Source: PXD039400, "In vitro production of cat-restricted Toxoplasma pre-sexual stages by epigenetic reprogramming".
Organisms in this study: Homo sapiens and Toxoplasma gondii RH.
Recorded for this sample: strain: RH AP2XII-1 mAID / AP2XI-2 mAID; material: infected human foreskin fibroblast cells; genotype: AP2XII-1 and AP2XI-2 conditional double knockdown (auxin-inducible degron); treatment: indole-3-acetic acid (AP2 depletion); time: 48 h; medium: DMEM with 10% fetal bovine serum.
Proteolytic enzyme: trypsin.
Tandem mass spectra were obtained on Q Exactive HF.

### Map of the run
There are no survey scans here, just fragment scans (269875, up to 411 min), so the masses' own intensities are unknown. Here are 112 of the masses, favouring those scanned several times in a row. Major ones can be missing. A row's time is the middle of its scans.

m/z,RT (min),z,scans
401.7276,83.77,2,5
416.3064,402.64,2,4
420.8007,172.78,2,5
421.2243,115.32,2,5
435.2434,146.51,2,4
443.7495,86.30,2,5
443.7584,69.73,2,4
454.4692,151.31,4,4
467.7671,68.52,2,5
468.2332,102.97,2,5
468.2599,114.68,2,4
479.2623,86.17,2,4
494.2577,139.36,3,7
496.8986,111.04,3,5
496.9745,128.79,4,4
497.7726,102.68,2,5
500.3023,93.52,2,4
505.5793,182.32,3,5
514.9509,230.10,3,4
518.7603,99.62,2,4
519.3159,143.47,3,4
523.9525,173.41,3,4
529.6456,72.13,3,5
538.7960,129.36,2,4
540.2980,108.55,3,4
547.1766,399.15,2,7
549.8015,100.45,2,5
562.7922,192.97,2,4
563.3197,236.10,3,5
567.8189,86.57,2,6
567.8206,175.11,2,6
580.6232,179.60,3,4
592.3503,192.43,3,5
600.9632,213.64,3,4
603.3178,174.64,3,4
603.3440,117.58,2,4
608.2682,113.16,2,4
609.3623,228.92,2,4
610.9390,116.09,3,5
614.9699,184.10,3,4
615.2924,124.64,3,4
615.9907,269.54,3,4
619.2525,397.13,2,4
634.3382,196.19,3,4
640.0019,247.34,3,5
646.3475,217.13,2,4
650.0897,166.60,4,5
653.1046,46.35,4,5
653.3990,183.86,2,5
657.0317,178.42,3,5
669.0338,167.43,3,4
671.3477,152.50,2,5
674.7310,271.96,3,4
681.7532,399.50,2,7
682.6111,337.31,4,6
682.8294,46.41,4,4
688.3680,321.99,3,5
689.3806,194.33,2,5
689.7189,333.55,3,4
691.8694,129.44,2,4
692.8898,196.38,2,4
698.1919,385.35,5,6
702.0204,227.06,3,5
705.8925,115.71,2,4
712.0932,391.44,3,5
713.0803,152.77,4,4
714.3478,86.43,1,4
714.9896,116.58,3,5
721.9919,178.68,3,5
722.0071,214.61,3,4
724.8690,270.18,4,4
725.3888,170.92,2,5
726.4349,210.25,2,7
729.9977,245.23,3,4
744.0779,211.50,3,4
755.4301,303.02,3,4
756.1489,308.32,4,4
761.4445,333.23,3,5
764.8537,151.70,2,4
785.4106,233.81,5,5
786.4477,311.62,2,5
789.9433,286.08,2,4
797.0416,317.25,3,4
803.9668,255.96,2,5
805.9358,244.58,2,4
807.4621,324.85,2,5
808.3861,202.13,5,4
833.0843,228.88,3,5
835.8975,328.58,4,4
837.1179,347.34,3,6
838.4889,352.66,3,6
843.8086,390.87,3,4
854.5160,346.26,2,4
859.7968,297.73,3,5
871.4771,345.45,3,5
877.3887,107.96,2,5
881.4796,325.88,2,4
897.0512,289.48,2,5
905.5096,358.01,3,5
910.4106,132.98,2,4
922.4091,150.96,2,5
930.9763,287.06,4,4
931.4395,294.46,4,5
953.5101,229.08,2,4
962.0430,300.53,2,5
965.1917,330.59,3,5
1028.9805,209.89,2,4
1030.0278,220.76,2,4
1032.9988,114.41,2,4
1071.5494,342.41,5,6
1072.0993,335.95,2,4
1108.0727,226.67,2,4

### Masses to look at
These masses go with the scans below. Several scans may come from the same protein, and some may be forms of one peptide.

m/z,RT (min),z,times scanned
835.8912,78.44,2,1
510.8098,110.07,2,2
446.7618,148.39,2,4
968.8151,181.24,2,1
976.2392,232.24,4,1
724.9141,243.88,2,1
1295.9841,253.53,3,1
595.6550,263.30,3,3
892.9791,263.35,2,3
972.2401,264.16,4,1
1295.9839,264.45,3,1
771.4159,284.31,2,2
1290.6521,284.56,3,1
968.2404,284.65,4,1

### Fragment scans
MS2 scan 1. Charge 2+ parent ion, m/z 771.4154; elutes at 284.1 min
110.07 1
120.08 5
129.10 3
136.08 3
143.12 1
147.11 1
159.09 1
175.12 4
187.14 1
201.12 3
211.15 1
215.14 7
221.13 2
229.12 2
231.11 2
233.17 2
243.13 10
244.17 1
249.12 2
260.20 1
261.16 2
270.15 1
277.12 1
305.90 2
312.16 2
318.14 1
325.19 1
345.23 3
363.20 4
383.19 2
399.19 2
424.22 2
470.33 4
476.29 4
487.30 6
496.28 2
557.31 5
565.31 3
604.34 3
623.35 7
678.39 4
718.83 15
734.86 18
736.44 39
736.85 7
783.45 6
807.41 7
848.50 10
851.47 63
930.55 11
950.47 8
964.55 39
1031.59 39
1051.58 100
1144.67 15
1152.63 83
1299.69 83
Assignment: LEFTSLDLFLSTR, probability 0.99
From: 46 kDa FK506-binding nuclear protein, putative (BN1205_073950, B6KBN3, Toxoplasma gondii)
Fragment annotation: {"y1 +R": 175.12, "y3 +ST": 363.20, "y4 +L": 476.29, "y5 +F": 623.35, "y6 +L": 736.44, "y7 +D": 851.47, "y8 +L": 964.55, "y9 +S": 1051.58, "y10 +T": 1152.63, "y11 +F": 1299.69, "b2 +LE": 243.13, "a2": 215.14, "SL internal": 201.12, "FT-CO internal": 221.13, "LD internal": 229.12, "FT-H2O internal": 231.11, "LF-CO internal": 233.17, "FT internal": 249.12, "LF internal": 261.16, "EF internal": 277.12, "imm F": 120.08}

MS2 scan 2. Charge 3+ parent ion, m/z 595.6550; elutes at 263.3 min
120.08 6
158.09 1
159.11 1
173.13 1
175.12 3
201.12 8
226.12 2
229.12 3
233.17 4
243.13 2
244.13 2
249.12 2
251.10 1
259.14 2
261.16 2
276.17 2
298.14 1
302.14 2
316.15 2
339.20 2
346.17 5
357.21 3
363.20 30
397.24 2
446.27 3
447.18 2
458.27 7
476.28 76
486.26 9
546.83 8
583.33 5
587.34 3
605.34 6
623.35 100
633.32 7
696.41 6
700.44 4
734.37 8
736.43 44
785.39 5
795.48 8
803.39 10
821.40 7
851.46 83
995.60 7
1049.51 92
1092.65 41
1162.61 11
Compared with scan 1, the neutral mass is about 243.13 Da heavier. Shared peaks include that scan's y1, y3, y4, y5, y6 and y7. Shifted by that mass: scan 1's b2 to 486.26 (b4 here).
Assignment: DKLEFTSLDLFLSTR, probability 0.99
From: 46 kDa FK506-binding nuclear protein, putative (BN1205_073950, B6KBN3, Toxoplasma gondii)
Fragment annotation: {"y1 +R": 175.12, "y2 +T": 276.17, "y3 +S": 363.20, "y4 +L": 476.28, "y5 +F": 623.35, "y6 +L": 736.43, "y7 +D": 851.46, "b2 +DK": 244.13, "b3 +L": 357.21, "b4 +E": 486.26, "b5 +F": 633.32, "b6 +T": 734.37, "b7 +S": 821.40, "b9 +LD": 1049.51, "b10 +L": 1162.61, "y1-NH3": 158.09, "y2-NH3": 259.14, "y3-NH3": 346.17, "y5-H2O": 605.34, "b2-H2O": 226.12, "b3-H2O": 339.20, "b7-H2O": 803.39, "SL-CO internal": 173.13, "SL internal": 201.12, "LD internal": 229.12, "LF-CO internal": 233.17, "LE internal": 243.13, "FT internal": 249.12, "LF internal": 261.16, "SLD-H2O internal": 298.14, "SLD internal": 316.15, "imm F": 120.08}

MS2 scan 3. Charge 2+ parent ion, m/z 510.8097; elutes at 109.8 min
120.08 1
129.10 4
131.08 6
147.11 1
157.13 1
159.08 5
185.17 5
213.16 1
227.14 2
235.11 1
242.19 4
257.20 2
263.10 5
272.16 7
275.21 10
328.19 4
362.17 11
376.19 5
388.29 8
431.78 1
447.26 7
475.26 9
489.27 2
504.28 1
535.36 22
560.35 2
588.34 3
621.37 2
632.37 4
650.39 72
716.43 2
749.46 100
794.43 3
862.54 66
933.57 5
Assignment: SALVDFLKK, probability 0.99
From: 46 kDa FK506-binding nuclear protein, putative (BN1205_073950, B6KBN3, Toxoplasma gondii)
Fragment annotation: {"y1 +K": 147.11, "y2 +K": 275.21, "y3 +L": 388.29, "y4 +F": 535.36, "y5 +D": 650.39, "y6 +V": 749.46, "y7 +L": 862.54, "y7^2": 431.78, "y8 +A": 933.57, "b2 +SA": 159.08, "b3 +L": 272.16, "y1-H2O": 129.10, "y2-H2O": 257.20, "a2": 131.08, "LV-CO internal": 185.17, "LV internal": 213.16, "DF-CO internal": 235.11, "LK internal": 242.19, "DF internal": 263.10, "LVD internal": 328.19, "VDF internal": 362.17, "DFL internal": 376.19, "LVDF internal": 475.26, "DFLK internal": 504.28, "imm F": 120.08}

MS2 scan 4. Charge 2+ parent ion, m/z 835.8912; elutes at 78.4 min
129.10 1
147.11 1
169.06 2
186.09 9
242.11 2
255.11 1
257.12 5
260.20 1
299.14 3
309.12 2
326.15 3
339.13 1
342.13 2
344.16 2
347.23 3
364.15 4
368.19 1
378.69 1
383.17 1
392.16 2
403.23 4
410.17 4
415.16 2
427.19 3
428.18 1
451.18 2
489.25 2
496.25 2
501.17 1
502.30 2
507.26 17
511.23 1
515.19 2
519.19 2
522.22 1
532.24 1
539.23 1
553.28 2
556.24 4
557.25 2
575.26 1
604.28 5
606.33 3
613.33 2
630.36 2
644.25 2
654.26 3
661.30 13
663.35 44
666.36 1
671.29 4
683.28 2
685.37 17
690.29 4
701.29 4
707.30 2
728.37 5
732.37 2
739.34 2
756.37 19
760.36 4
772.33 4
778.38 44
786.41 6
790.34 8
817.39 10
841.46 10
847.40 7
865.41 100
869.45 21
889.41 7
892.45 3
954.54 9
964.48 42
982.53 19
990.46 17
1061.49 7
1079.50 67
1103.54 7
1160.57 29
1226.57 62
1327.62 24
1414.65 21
Assignment: ANASTFDVSN[Deamidated]GVC[Carbamidomethyl]SLK, probability 0.99
From: 46 kDa FK506-binding nuclear protein, putative (BN1205_073950, B6KBN3, Toxoplasma gondii)
Fragment annotation: {"y1 +K": 147.11, "y2 +L": 260.20, "y3 +S": 347.23, "y4 +C[Carbamidomethyl]": 507.26, "y5 +V": 606.33, "y6 +G": 663.35, "y7 +N[Deamidated]": 778.38, "y8 +S": 865.41, "y9 +V": 964.48, "y10 +D": 1079.50, "y11 +F": 1226.57, "y12 +T": 1327.62, "y13 +S": 1414.65, "b2 +AN": 186.09, "b3 +A": 257.12, "b4 +S": 344.16, "b7 +TFD": 707.30, "y1-H2O": 129.10, "y4-H2O": 489.25, "y7-H2O": 760.36, "y8-H2O": 847.40, "y10-H2O": 1061.49, "b2-NH3": 169.06, "b4-H2O": 326.15, "b5-H2O": 427.19, "b5-NH3": 428.18, "TFD internal": 364.15, "STFD internal": 451.18}

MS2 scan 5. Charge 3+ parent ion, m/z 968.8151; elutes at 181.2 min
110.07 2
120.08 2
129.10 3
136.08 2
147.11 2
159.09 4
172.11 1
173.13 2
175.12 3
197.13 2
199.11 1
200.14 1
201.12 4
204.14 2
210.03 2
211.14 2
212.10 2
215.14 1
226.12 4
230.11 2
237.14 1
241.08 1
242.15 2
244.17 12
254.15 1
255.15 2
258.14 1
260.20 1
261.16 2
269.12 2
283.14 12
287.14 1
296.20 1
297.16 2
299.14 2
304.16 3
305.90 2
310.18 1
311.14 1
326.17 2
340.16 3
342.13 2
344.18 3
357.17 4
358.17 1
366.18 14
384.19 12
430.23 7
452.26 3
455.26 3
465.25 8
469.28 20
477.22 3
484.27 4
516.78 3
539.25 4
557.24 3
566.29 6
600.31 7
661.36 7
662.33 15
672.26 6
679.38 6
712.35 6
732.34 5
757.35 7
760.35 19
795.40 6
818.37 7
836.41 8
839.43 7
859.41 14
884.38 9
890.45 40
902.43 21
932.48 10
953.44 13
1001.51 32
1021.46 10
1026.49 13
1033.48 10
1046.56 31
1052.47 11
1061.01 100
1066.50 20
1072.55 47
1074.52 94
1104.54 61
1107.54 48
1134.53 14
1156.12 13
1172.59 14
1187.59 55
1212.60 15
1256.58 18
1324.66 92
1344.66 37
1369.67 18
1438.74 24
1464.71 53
Assignment: PGQTVTLSPEDGGEVLHLSQVC[Carbamidomethyl]MPQPK, probability 0.98
From: 46 kDa FK506-binding nuclear protein, putative (BN1205_073950, B6KBN3, Toxoplasma gondii)
Fragment annotation: {"y1 +K": 147.11, "y2 +P": 244.17, "y4 +PQ": 469.28, "y6 +C[Carbamidomethyl]M": 760.35, "y7 +V": 859.41, "y9 +SQ": 1074.52, "y10 +L": 1187.59, "y11 +H": 1324.66, "y16^2": 890.45, "y19^2 +PED": 1061.01, "y20^2 +S": 1104.54, "b3 +PGQ": 283.14, "b4 +T": 384.19, "y1-H2O": 129.10, "y4-NH3": 452.26, "b4-H2O": 366.18, "b5-H2O": 465.25, "b6-H2O": 566.29, "b7-H2O": 679.38, "b11-H2O": 1107.54, "a3": 255.15, "TV-CO internal": 173.13, "TL-H2O internal": 197.13, "TV internal": 201.12, "QT-H2O internal": 212.10, "TL internal": 215.14, "PQ internal": 226.12, "QT internal": 230.11, "PED internal": 342.13, "QTVT internal": 430.23, "imm H": 110.07}

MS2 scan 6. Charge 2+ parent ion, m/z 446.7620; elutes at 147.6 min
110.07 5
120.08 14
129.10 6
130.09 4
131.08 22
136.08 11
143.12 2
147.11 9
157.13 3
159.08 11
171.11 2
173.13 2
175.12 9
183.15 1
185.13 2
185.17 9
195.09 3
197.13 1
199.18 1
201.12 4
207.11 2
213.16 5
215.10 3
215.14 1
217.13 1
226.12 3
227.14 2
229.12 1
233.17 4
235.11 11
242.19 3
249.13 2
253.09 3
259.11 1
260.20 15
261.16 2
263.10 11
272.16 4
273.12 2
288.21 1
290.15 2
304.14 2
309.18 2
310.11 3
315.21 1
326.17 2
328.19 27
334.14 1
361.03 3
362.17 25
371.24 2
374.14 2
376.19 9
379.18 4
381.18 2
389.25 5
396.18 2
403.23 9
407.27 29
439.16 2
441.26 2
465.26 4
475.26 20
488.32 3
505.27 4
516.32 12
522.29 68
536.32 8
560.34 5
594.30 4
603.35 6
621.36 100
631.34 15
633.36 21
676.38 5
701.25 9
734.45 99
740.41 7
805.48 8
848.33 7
Against scan 3, this peptide measures about 128.10 Da lighter. The peaks in common include that scan's b2, b3 and y1. Moved by the same mass: scan 3's y3 to 260.20 (y2 here), y4 to 407.27 (y3 here), y5 to 522.29 (y4 here), y6 to 621.36 (y5 here), y7 to 734.45 (y6 here).
Assignment: SALVDFLK, probability 0.99
From: 46 kDa FK506-binding nuclear protein, putative (BN1205_073950, B6KBN3, Toxoplasma gondii)
Fragment annotation: {"y1 +K": 147.11, "y2 +L": 260.20, "y3 +F": 407.27, "y4 +D": 522.29, "y5 +V": 621.36, "y6 +L": 734.45, "y7 +A": 805.48, "b2 +SA": 159.08, "b3 +L": 272.16, "y1-H2O": 129.10, "y1-NH3": 130.09, "y2-H2O": 242.19, "y4-NH3": 505.27, "y5-H2O": 603.35, "a2": 131.08, "AL-CO internal": 157.13, "AL internal": 185.13, "LV-CO internal": 185.17, "LV internal": 213.16, "VD internal": 215.10, "FL-CO internal": 233.17, "DF-CO internal": 235.11, "FL internal": 261.16, "DF internal": 263.10, "LVD internal": 328.19, "VDF internal": 362.17, "DFL internal": 376.19, "LVDF internal": 475.26, "imm F": 120.08}

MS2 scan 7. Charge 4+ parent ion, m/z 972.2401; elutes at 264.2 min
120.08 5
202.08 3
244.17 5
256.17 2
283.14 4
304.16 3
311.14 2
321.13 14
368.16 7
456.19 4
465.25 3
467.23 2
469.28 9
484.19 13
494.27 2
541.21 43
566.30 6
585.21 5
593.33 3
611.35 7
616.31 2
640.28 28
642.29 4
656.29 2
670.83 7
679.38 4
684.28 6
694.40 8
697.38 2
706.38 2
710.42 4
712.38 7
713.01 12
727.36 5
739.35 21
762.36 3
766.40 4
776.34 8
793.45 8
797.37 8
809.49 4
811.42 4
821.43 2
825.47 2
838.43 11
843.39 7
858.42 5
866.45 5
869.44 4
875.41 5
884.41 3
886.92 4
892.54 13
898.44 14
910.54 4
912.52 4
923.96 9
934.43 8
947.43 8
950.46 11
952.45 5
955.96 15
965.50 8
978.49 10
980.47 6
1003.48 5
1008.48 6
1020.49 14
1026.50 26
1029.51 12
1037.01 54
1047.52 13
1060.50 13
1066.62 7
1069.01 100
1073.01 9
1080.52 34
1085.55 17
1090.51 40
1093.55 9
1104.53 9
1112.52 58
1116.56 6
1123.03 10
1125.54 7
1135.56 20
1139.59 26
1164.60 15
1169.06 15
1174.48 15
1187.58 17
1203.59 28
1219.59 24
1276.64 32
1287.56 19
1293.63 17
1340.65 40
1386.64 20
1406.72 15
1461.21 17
Assignment: [Acetyl]-MFYGVVVKPGQTVTLSPEDGGEVLHLSQVC[Carbamidomethyl]M[Oxidation]PQPK, probability 0.99
From: 46 kDa FK506-binding nuclear protein, putative (BN1205_073950, B6KBN3, Toxoplasma gondii)
Fragment annotation: {"y2 +PK": 244.17, "y4 +PQ": 469.28, "y5 +M[Oxidation]": 616.31, "y6 +C[Carbamidomethyl]": 776.34, "y7 +V": 875.41, "y8 +Q": 1003.48, "y9 +S": 1090.51, "y10 +L": 1203.59, "y11 +H": 1340.65, "y11^2": 670.83, "y16^2": 898.44, "y17^2 +D": 955.96, "y18^2 +E": 1020.49, "y19^2 +P": 1069.01, "y19^3": 713.01, "y20^2 +S": 1112.52, "y21^2 +L": 1169.06, "y22^2 +T": 1219.59, "b2 +[Acetyl]-MF": 321.13, "b3 +Y": 484.19, "b4 +G": 541.21, "b5 +V": 640.28, "b6 +V": 739.35, "b7 +V": 838.43, "y9-CH4SO": 1026.50, "y10-CH4SO": 1139.59, "y11-CH4SO": 1276.64, "y17-CH4SO^2": 923.96, "y17-NH3^2": 947.43, "y19-NH3^2": 1060.50, "y20-CH4SO^2": 1080.52, "y22-CH4SO^2": 1187.58, "b14-H2O^2": 766.40, "b16-H2O^2": 866.45, "b19-H2O^2": 1037.01, "a3": 456.19, "GVV internal": 256.17, "PGQ internal": 283.14, "FY internal": 311.14, "FYG internal": 368.16, "FYGV internal": 467.23, "PEDGGE internal": 585.21, "imm F": 120.08}

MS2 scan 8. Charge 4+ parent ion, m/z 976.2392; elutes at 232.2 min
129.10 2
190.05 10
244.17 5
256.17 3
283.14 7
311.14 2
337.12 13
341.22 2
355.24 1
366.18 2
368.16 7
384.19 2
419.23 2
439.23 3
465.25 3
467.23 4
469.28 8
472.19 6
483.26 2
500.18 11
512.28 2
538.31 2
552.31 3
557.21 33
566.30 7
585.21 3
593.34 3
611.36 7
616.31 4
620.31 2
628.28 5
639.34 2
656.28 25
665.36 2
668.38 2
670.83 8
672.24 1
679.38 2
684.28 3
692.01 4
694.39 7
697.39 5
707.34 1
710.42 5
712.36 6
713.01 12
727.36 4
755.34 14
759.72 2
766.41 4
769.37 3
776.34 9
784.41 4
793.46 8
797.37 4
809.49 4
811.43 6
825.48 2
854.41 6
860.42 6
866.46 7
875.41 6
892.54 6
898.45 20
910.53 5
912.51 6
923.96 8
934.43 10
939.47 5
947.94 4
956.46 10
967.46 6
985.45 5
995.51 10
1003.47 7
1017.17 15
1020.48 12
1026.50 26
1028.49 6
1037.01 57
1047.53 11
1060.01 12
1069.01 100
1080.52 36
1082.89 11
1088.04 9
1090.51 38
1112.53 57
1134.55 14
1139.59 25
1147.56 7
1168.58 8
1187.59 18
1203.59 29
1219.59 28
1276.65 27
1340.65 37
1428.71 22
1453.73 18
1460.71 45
Against scan 7, the neutral mass is about 16.00 Da heavier. Recurring here: scan 7's y11, y11^2, y16^2, y18^2, y19^2, y19^3, y20^2 and y22^2. Moved by the same mass: scan 7's b2 to 337.12, b3 to 500.18, b4 to 557.21, b5 to 656.28, b6 to 755.34.
Assignment: [Acetyl]-M[Oxidation]FYGVVVKPGQTVTLSPEDGGEVLHLSQVC[Carbamidomethyl]M[Oxidation]PQPK, probability 0.99
From: 46 kDa FK506-binding nuclear protein, putative (BN1205_073950, B6KBN3, Toxoplasma gondii)
Fragment annotation: {"y2 +PK": 244.17, "y4 +PQ": 469.28, "y5 +M[Oxidation]": 616.31, "y6 +C[Carbamidomethyl]": 776.34, "y7 +V": 875.41, "y8 +Q": 1003.47, "y9 +S": 1090.51, "y10 +L": 1203.59, "y11 +H": 1340.65, "y11^2": 670.83, "y12 +L": 1453.73, "y12^2": 727.36, "y16^2": 898.45, "y18^2 +ED": 1020.48, "y19^2 +P": 1069.01, "y19^3": 713.01, "y20^2 +S": 1112.53, "y22^2 +TL": 1219.59, "y27^2": 1460.71, "y30^3 +VVK": 1082.89, "b1 +[Acetyl]-M[Oxidation]": 190.05, "b2 +F": 337.12, "b3 +Y": 500.18, "b4 +G": 557.21, "b5 +V": 656.28, "b6 +V": 755.34, "b7 +V": 854.41, "y1-H2O": 129.10, "y5-CH4SO": 552.31, "y8-CH4SO": 939.47, "y9-CH4SO": 1026.50, "y10-CH4SO": 1139.59, "y11-CH4SO": 1276.65, "y19-CH4SO^2": 1037.01, "y19-H2O^2": 1060.01, "y20-CH4SO^2": 1080.52, "y22-CH4SO^2": 1187.59, "y27-CH4SO^2": 1428.71, "a3": 472.19, "a5": 628.28, "GVV internal": 256.17, "FY-CO internal": 283.14, "FY internal": 311.14, "FYG internal": 368.16, "PGQT internal": 384.19, "YGVV internal": 419.23, "PGQTV internal": 483.26, "PEDGGE internal": 585.21}

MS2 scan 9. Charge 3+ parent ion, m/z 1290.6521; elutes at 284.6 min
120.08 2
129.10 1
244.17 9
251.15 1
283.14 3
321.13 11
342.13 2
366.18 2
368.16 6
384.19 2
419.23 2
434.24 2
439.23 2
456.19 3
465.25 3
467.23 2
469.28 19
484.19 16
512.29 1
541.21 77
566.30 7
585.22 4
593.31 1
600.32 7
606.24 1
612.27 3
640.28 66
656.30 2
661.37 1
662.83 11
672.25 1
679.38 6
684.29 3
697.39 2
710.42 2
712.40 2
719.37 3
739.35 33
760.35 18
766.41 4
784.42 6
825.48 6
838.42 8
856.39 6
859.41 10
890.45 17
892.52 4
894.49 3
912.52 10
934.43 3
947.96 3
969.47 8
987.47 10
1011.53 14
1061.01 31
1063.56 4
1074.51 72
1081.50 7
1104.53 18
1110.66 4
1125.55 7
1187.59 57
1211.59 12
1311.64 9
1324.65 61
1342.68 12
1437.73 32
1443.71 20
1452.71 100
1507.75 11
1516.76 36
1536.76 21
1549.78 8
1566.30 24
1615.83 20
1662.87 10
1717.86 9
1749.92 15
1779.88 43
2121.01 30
Against scan 7, the neutral mass is about 16.00 Da lighter. Shared peaks include scan 7's b2, b3, b4, b5, b6, b7, y2 and y4. Moved by the same mass: that scan's y5 to 600.32, y6 to 760.35, y7 to 859.41, y8 to 987.47, y9 to 1074.51.
Assignment: [Acetyl]-MFYGVVVKPGQTVTLSPEDGGEVLHLSQVC[Carbamidomethyl]MPQPK, probability 0.99
From: 46 kDa FK506-binding nuclear protein, putative (BN1205_073950, B6KBN3, Toxoplasma gondii)
Fragment annotation: {"y2 +PK": 244.17, "y4 +PQ": 469.28, "y5 +M": 600.32, "y6 +C[Carbamidomethyl]": 760.35, "y7 +V": 859.41, "y8 +Q": 987.47, "y9 +S": 1074.51, "y10 +L": 1187.59, "y11 +H": 1324.65, "y11^2": 662.83, "y12 +L": 1437.73, "y12^2": 719.37, "y16": 1779.88, "y16^2": 890.45, "y17^2 +D": 947.96, "y19 +PE": 2121.01, "y19^2": 1061.01, "y20^2 +S": 1104.53, "y22^2 +TL": 1211.59, "y24^2 +TV": 1311.64, "y27^2 +PGQ": 1452.71, "y28^2 +K": 1516.76, "y29^2 +V": 1566.30, "y30^2 +V": 1615.83, "b2 +[Acetyl]-MF": 321.13, "b3 +Y": 484.19, "b4 +G": 541.21, "b5 +V": 640.28, "b6 +V": 739.35, "b7 +V": 838.42, "b9 +KP": 1063.56, "b16": 1749.92, "y1-H2O": 129.10, "y27-H2O^2": 1443.71, "y28-H2O^2": 1507.75, "a3": 456.19, "LH internal": 251.15, "PGQ internal": 283.14, "PED internal": 342.13, "FYG internal": 368.16, "PGQT internal": 384.19, "YGVV internal": 419.23, "FYGV internal": 467.23, "PEDGGE internal": 585.22, "imm F": 120.08}

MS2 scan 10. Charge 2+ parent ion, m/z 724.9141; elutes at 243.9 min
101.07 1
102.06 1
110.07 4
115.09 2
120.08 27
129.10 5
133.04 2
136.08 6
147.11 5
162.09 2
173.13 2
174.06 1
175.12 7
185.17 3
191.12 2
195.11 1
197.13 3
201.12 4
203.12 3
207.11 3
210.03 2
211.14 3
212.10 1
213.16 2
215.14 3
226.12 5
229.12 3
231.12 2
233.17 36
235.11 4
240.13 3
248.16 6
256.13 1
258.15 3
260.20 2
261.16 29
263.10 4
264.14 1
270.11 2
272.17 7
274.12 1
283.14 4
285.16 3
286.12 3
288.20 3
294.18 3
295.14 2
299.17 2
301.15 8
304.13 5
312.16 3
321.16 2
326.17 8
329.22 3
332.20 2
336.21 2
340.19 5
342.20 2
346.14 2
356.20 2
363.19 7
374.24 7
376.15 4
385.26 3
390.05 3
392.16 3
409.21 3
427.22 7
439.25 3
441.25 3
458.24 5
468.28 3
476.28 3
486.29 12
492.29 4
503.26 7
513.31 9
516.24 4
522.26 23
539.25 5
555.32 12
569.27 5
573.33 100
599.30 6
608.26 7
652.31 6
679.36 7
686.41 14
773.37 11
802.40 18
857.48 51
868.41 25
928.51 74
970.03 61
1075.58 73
Assignment: FILFAGNLPLDTK, probability 0.99
From: RNA recognition motif-containing protein (TGVEG_223855, V5B9Y4, Toxoplasma gondii)
Fragment annotation: {"y1 +K": 147.11, "y2 +T": 248.16, "y3 +D": 363.19, "y4 +L": 476.28, "y5 +P": 573.33, "y6 +L": 686.41, "y8 +GN": 857.48, "y9 +A": 928.51, "y10 +F": 1075.58, "b2 +FI": 261.16, "b3 +L": 374.24, "y1-H2O": 129.10, "y5-H2O": 555.32, "a2": 233.17, "LD-CO internal": 201.12, "LP internal": 211.14, "LD internal": 229.12, "GNL internal": 285.16, "PLD internal": 326.17, "LFA internal": 332.20, "PLDT internal": 427.22, "LPLD internal": 439.25, "imm F": 120.08}

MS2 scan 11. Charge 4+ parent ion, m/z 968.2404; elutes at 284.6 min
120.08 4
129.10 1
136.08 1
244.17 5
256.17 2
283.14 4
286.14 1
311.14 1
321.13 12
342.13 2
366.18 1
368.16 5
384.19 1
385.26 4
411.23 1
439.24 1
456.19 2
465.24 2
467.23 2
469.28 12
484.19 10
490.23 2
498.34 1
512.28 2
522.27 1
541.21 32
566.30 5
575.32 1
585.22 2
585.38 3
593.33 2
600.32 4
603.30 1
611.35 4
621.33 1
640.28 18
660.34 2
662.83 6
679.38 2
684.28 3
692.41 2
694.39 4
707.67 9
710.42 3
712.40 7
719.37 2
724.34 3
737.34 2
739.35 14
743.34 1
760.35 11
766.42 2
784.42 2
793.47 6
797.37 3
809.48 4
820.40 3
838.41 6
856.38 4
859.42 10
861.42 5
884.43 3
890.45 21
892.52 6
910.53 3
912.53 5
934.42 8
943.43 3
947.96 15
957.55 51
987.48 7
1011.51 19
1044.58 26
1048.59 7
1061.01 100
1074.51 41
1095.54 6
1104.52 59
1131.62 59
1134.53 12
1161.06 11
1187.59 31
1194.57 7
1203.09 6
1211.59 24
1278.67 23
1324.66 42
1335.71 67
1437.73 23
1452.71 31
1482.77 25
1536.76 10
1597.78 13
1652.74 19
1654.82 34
Same neutral mass as scan 9, in a different charge state and at about the same time. The peaks in common include that scan's y12, y12^2, y16^2, y17^2, y19^2, y20^2, y22^2 and y27^2.
Assignment: [Acetyl]-MFYGVVVKPGQTVTLSPEDGGEVLHLSQVC[Carbamidomethyl]MPQPK, probability 0.99
From: 46 kDa FK506-binding nuclear protein, putative (BN1205_073950, B6KBN3, Toxoplasma gondii)
Fragment annotation: {"y2 +PK": 244.17, "y4 +PQ": 469.28, "y5 +M": 600.32, "y6 +C[Carbamidomethyl]": 760.35, "y7 +V": 859.42, "y8 +Q": 987.48, "y9 +S": 1074.51, "y10 +L": 1187.59, "y11 +H": 1324.66, "y11^2": 662.83, "y12 +L": 1437.73, "y12^2": 719.37, "y16^2": 890.45, "y17^2 +D": 947.96, "y19^2 +PE": 1061.01, "y19^3": 707.67, "y20^2 +S": 1104.52, "y21^2 +L": 1161.06, "y22^2 +T": 1211.59, "y27^2": 1452.71, "y28^3 +K": 1011.51, "b2 +[Acetyl]-MF": 321.13, "b3 +Y": 484.19, "b4 +G": 541.21, "b5 +V": 640.28, "b6 +V": 739.35, "b7 +V": 838.41, "y1-H2O": 129.10, "a3": 456.19, "GVV internal": 256.17, "FY-CO internal": 283.14, "GEV internal": 286.14, "FY internal": 311.14, "PED internal": 342.13, "FYG internal": 368.16, "PGQT internal": 384.19, "FYGV internal": 467.23, "PEDGGE internal": 585.22, "imm F": 120.08, "imm Y": 136.08}

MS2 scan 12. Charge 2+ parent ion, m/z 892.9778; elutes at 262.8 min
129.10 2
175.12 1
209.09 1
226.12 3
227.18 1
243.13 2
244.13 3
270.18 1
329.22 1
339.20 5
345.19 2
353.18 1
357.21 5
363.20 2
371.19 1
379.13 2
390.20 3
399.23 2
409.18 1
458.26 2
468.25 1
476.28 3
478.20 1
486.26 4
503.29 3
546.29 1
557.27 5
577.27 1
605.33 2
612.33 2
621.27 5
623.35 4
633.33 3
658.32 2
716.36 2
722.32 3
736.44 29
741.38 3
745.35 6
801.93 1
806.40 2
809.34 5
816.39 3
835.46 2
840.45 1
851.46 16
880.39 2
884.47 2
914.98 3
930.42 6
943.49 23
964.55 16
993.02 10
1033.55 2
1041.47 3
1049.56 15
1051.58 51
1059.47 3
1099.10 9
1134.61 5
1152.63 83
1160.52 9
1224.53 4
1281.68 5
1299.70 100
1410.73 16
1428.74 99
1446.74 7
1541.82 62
Same neutral mass as scan 2, in a different charge state and at about the same time. Recurring here: scan 2's b4, b5, y1, y3, y4, y5, y6 and y7.
Assignment: DKLEFTSLDLFLSTR, probability 0.99
From: 46 kDa FK506-binding nuclear protein, putative (BN1205_073950, B6KBN3, Toxoplasma gondii)
Fragment annotation: {"y1 +R": 175.12, "y3 +ST": 363.20, "y4 +L": 476.28, "y5 +F": 623.35, "y6 +L": 736.44, "y7 +D": 851.46, "y8 +L": 964.55, "y9 +S": 1051.58, "y10 +T": 1152.63, "y11 +F": 1299.70, "y12 +E": 1428.74, "y13 +L": 1541.82, "y14^2 +K": 835.46, "b2 +DK": 244.13, "b3 +L": 357.21, "b4 +E": 486.26, "b5 +F": 633.33, "y3-H2O": 345.19, "y11-H2O": 1281.68, "y12-H2O": 1410.73, "b2-H2O": 226.12, "b3-H2O": 339.20, "b4-H2O": 468.25, "b6-H2O": 716.36, "a3": 329.22, "a4": 458.26, "a5": 605.33, "LE internal": 243.13, "LEF internal": 390.20}
Apparently also in the isolation window: ILEFLPTATLQEVTENASTPDSM[Oxidation]R [z=3] - b2 227.18, b4 503.29, y5 621.27, y6 722.32, y7 809.34, y11 1224.53

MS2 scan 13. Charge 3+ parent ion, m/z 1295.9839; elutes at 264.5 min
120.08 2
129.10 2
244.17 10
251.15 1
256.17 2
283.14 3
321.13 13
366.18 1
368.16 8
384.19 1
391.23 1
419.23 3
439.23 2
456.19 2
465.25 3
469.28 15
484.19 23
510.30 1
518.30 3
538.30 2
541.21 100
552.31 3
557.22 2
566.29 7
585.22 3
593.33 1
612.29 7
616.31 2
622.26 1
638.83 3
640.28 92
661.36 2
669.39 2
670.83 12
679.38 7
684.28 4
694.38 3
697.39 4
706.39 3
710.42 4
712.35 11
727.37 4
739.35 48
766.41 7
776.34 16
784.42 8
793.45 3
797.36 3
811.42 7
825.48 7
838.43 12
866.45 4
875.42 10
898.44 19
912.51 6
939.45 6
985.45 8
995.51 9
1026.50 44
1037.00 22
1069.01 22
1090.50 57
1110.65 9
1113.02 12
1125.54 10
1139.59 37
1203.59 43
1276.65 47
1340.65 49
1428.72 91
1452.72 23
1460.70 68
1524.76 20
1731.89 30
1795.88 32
The same neutral mass as scan 7, at another charge and at about the same time. The peaks in common include that scan's y6, y7, y9, y10, y11, y11^2, y16^2 and y19^2.
Assignment: [Acetyl]-MFYGVVVKPGQTVTLSPEDGGEVLHLSQVC[Carbamidomethyl]M[Oxidation]PQPK, probability 0.99
From: 46 kDa FK506-binding nuclear protein, putative (BN1205_073950, B6KBN3, Toxoplasma gondii)
Fragment annotation: {"y2 +PK": 244.17, "y4 +PQ": 469.28, "y5 +M[Oxidation]": 616.31, "y6 +C[Carbamidomethyl]": 776.34, "y7 +V": 875.42, "y9 +SQ": 1090.50, "y10 +L": 1203.59, "y11 +H": 1340.65, "y11^2": 670.83, "y12^2 +L": 727.37, "y16": 1795.88, "y16^2": 898.44, "y19^2 +PED": 1069.01, "y27^2": 1460.70, "y28^2 +K": 1524.76, "b2 +[Acetyl]-MF": 321.13, "b3 +Y": 484.19, "b4 +G": 541.21, "b5 +V": 640.28, "b6 +V": 739.35, "y1-H2O": 129.10, "y5-CH4SO": 552.31, "y6-CH4SO": 712.35, "y7-CH4SO": 811.42, "y9-CH4SO": 1026.50, "y10-CH4SO": 1139.59, "y11-CH4SO": 1276.65, "y16-CH4SO": 1731.89, "y16-CH4SO^2": 866.45, "y27-CH4SO^2": 1428.72, "b14-H2O^2": 766.41, "a3": 456.19, "a5": 612.29, "LH internal": 251.15, "GVV internal": 256.17, "PGQ internal": 283.14, "FYG internal": 368.16, "PGQT internal": 384.19, "YGVV internal": 419.23, "PEDGGE internal": 585.22, "imm F": 120.08}

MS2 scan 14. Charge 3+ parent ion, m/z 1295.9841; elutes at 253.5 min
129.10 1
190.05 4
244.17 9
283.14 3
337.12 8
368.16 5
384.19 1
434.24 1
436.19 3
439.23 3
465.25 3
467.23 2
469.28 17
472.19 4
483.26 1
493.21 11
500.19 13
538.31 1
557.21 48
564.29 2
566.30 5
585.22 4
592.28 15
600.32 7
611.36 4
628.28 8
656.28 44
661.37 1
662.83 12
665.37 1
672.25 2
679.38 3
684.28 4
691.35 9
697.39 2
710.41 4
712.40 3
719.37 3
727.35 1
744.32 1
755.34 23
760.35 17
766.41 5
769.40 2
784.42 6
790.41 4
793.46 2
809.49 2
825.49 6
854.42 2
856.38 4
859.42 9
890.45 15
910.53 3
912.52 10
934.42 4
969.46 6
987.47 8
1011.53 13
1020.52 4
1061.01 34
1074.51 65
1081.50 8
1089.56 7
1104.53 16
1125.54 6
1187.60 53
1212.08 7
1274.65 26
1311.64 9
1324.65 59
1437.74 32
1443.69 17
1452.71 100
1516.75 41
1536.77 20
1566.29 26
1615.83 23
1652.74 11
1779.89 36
Against scan 8, this peptide measures about 16.00 Da lighter. Shared peaks include scan 8's b2, b3, b4, b5, b6, b7, y2 and y4. Shifted by that mass: scan 8's y5 to 600.32, y6 to 760.35, y7 to 859.42, y8 to 987.47, y9 to 1074.51.
Assignment: [Acetyl]-M[Oxidation]FYGVVVKPGQTVTLSPEDGGEVLHLSQVC[Carbamidomethyl]MPQPK, probability 0.99
From: 46 kDa FK506-binding nuclear protein, putative (BN1205_073950, B6KBN3, Toxoplasma gondii)
Fragment annotation: {"y2 +PK": 244.17, "y4 +PQ": 469.28, "y5 +M": 600.32, "y6 +C[Carbamidomethyl]": 760.35, "y7 +V": 859.42, "y8 +Q": 987.47, "y9 +S": 1074.51, "y10 +L": 1187.60, "y11 +H": 1324.65, "y11^2": 662.83, "y12 +L": 1437.74, "y12^2": 719.37, "y16": 1779.89, "y16^2": 890.45, "y19^2 +PED": 1061.01, "y20^2 +S": 1104.53, "y24^2": 1311.64, "y27^2 +PGQ": 1452.71, "y28^2 +K": 1516.75, "y29^2 +V": 1566.29, "y30^2 +V": 1615.83, "b1 +[Acetyl]-M[Oxidation]": 190.05, "b2 +F": 337.12, "b3 +Y": 500.19, "b4 +G": 557.21, "b5 +V": 656.28, "b6 +V": 755.34, "b7 +V": 854.42, "y1-H2O": 129.10, "y27-H2O^2": 1443.69, "b3-CH4SO": 436.19, "b4-CH4SO": 493.21, "b5-CH4SO": 592.28, "b6-CH4SO": 691.35, "b7-CH4SO": 790.41, "a3": 472.19, "a5": 628.28, "a6": 727.35, "parent-CH4SO^3": 1274.65, "PGQ internal": 283.14, "FYG internal": 368.16, "PGQT internal": 384.19, "FYGV internal": 467.23, "PGQTV internal": 483.26, "PEDGGE internal": 585.22}

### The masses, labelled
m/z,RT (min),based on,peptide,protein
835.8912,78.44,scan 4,ANASTFDVSN[Deamidated]GVC[Carbamidomethyl]SLK,"46 kDa FK506-binding nuclear protein, putative (B6KBN3)"
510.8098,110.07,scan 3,SALVDFLKK,"46 kDa FK506-binding nuclear protein, putative (B6KBN3)"
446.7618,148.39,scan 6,SALVDFLK,"46 kDa FK506-binding nuclear protein, putative (B6KBN3)"
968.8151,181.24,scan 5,PGQTVTLSPEDGGEVLHLSQVC[Carbamidomethyl]MPQPK,"46 kDa FK506-binding nuclear protein, putative (B6KBN3)"
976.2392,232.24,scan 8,[Acetyl]-M[Oxidation]FYGVVVKPGQTVTLSPEDGGEVLHLSQVC[Carbamidomethyl]M[Oxidation]PQPK,"46 kDa FK506-binding nuclear protein, putative (B6KBN3)"
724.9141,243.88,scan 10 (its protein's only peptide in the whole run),FILFAGNLPLDTK,RNA recognition motif-containing protein (V5B9Y4) (rests on one peptide)
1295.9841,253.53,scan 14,[Acetyl]-M[Oxidation]FYGVVVKPGQTVTLSPEDGGEVLHLSQVC[Carbamidomethyl]MPQPK,"46 kDa FK506-binding nuclear protein, putative (B6KBN3)"
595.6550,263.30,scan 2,DKLEFTSLDLFLSTR,"46 kDa FK506-binding nuclear protein, putative (B6KBN3)"
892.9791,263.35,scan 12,DKLEFTSLDLFLSTR,"46 kDa FK506-binding nuclear protein, putative (B6KBN3)"
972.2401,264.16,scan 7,[Acetyl]-MFYGVVVKPGQTVTLSPEDGGEVLHLSQVC[Carbamidomethyl]M[Oxidation]PQPK,"46 kDa FK506-binding nuclear protein, putative (B6KBN3)"
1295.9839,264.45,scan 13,[Acetyl]-MFYGVVVKPGQTVTLSPEDGGEVLHLSQVC[Carbamidomethyl]M[Oxidation]PQPK,"46 kDa FK506-binding nuclear protein, putative (B6KBN3)"
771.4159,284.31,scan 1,LEFTSLDLFLSTR,"46 kDa FK506-binding nuclear protein, putative (B6KBN3)"
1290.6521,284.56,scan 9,[Acetyl]-MFYGVVVKPGQTVTLSPEDGGEVLHLSQVC[Carbamidomethyl]MPQPK,"46 kDa FK506-binding nuclear protein, putative (B6KBN3)"
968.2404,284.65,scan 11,[Acetyl]-MFYGVVVKPGQTVTLSPEDGGEVLHLSQVC[Carbamidomethyl]MPQPK,"46 kDa FK506-binding nuclear protein, putative (B6KBN3)"

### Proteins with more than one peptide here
- Scans 1, 2, 3, 4, 5, 6, 7, 8, 9, 11, 12, 13 and 14: 7 peptides of 46 kDa FK506-binding nuclear protein, putative (BN1205_073950, B6KBN3, Toxoplasma gondii). These scans cover residues 1-35, 59-73, 259-267 and 296-311 of its 311 residues.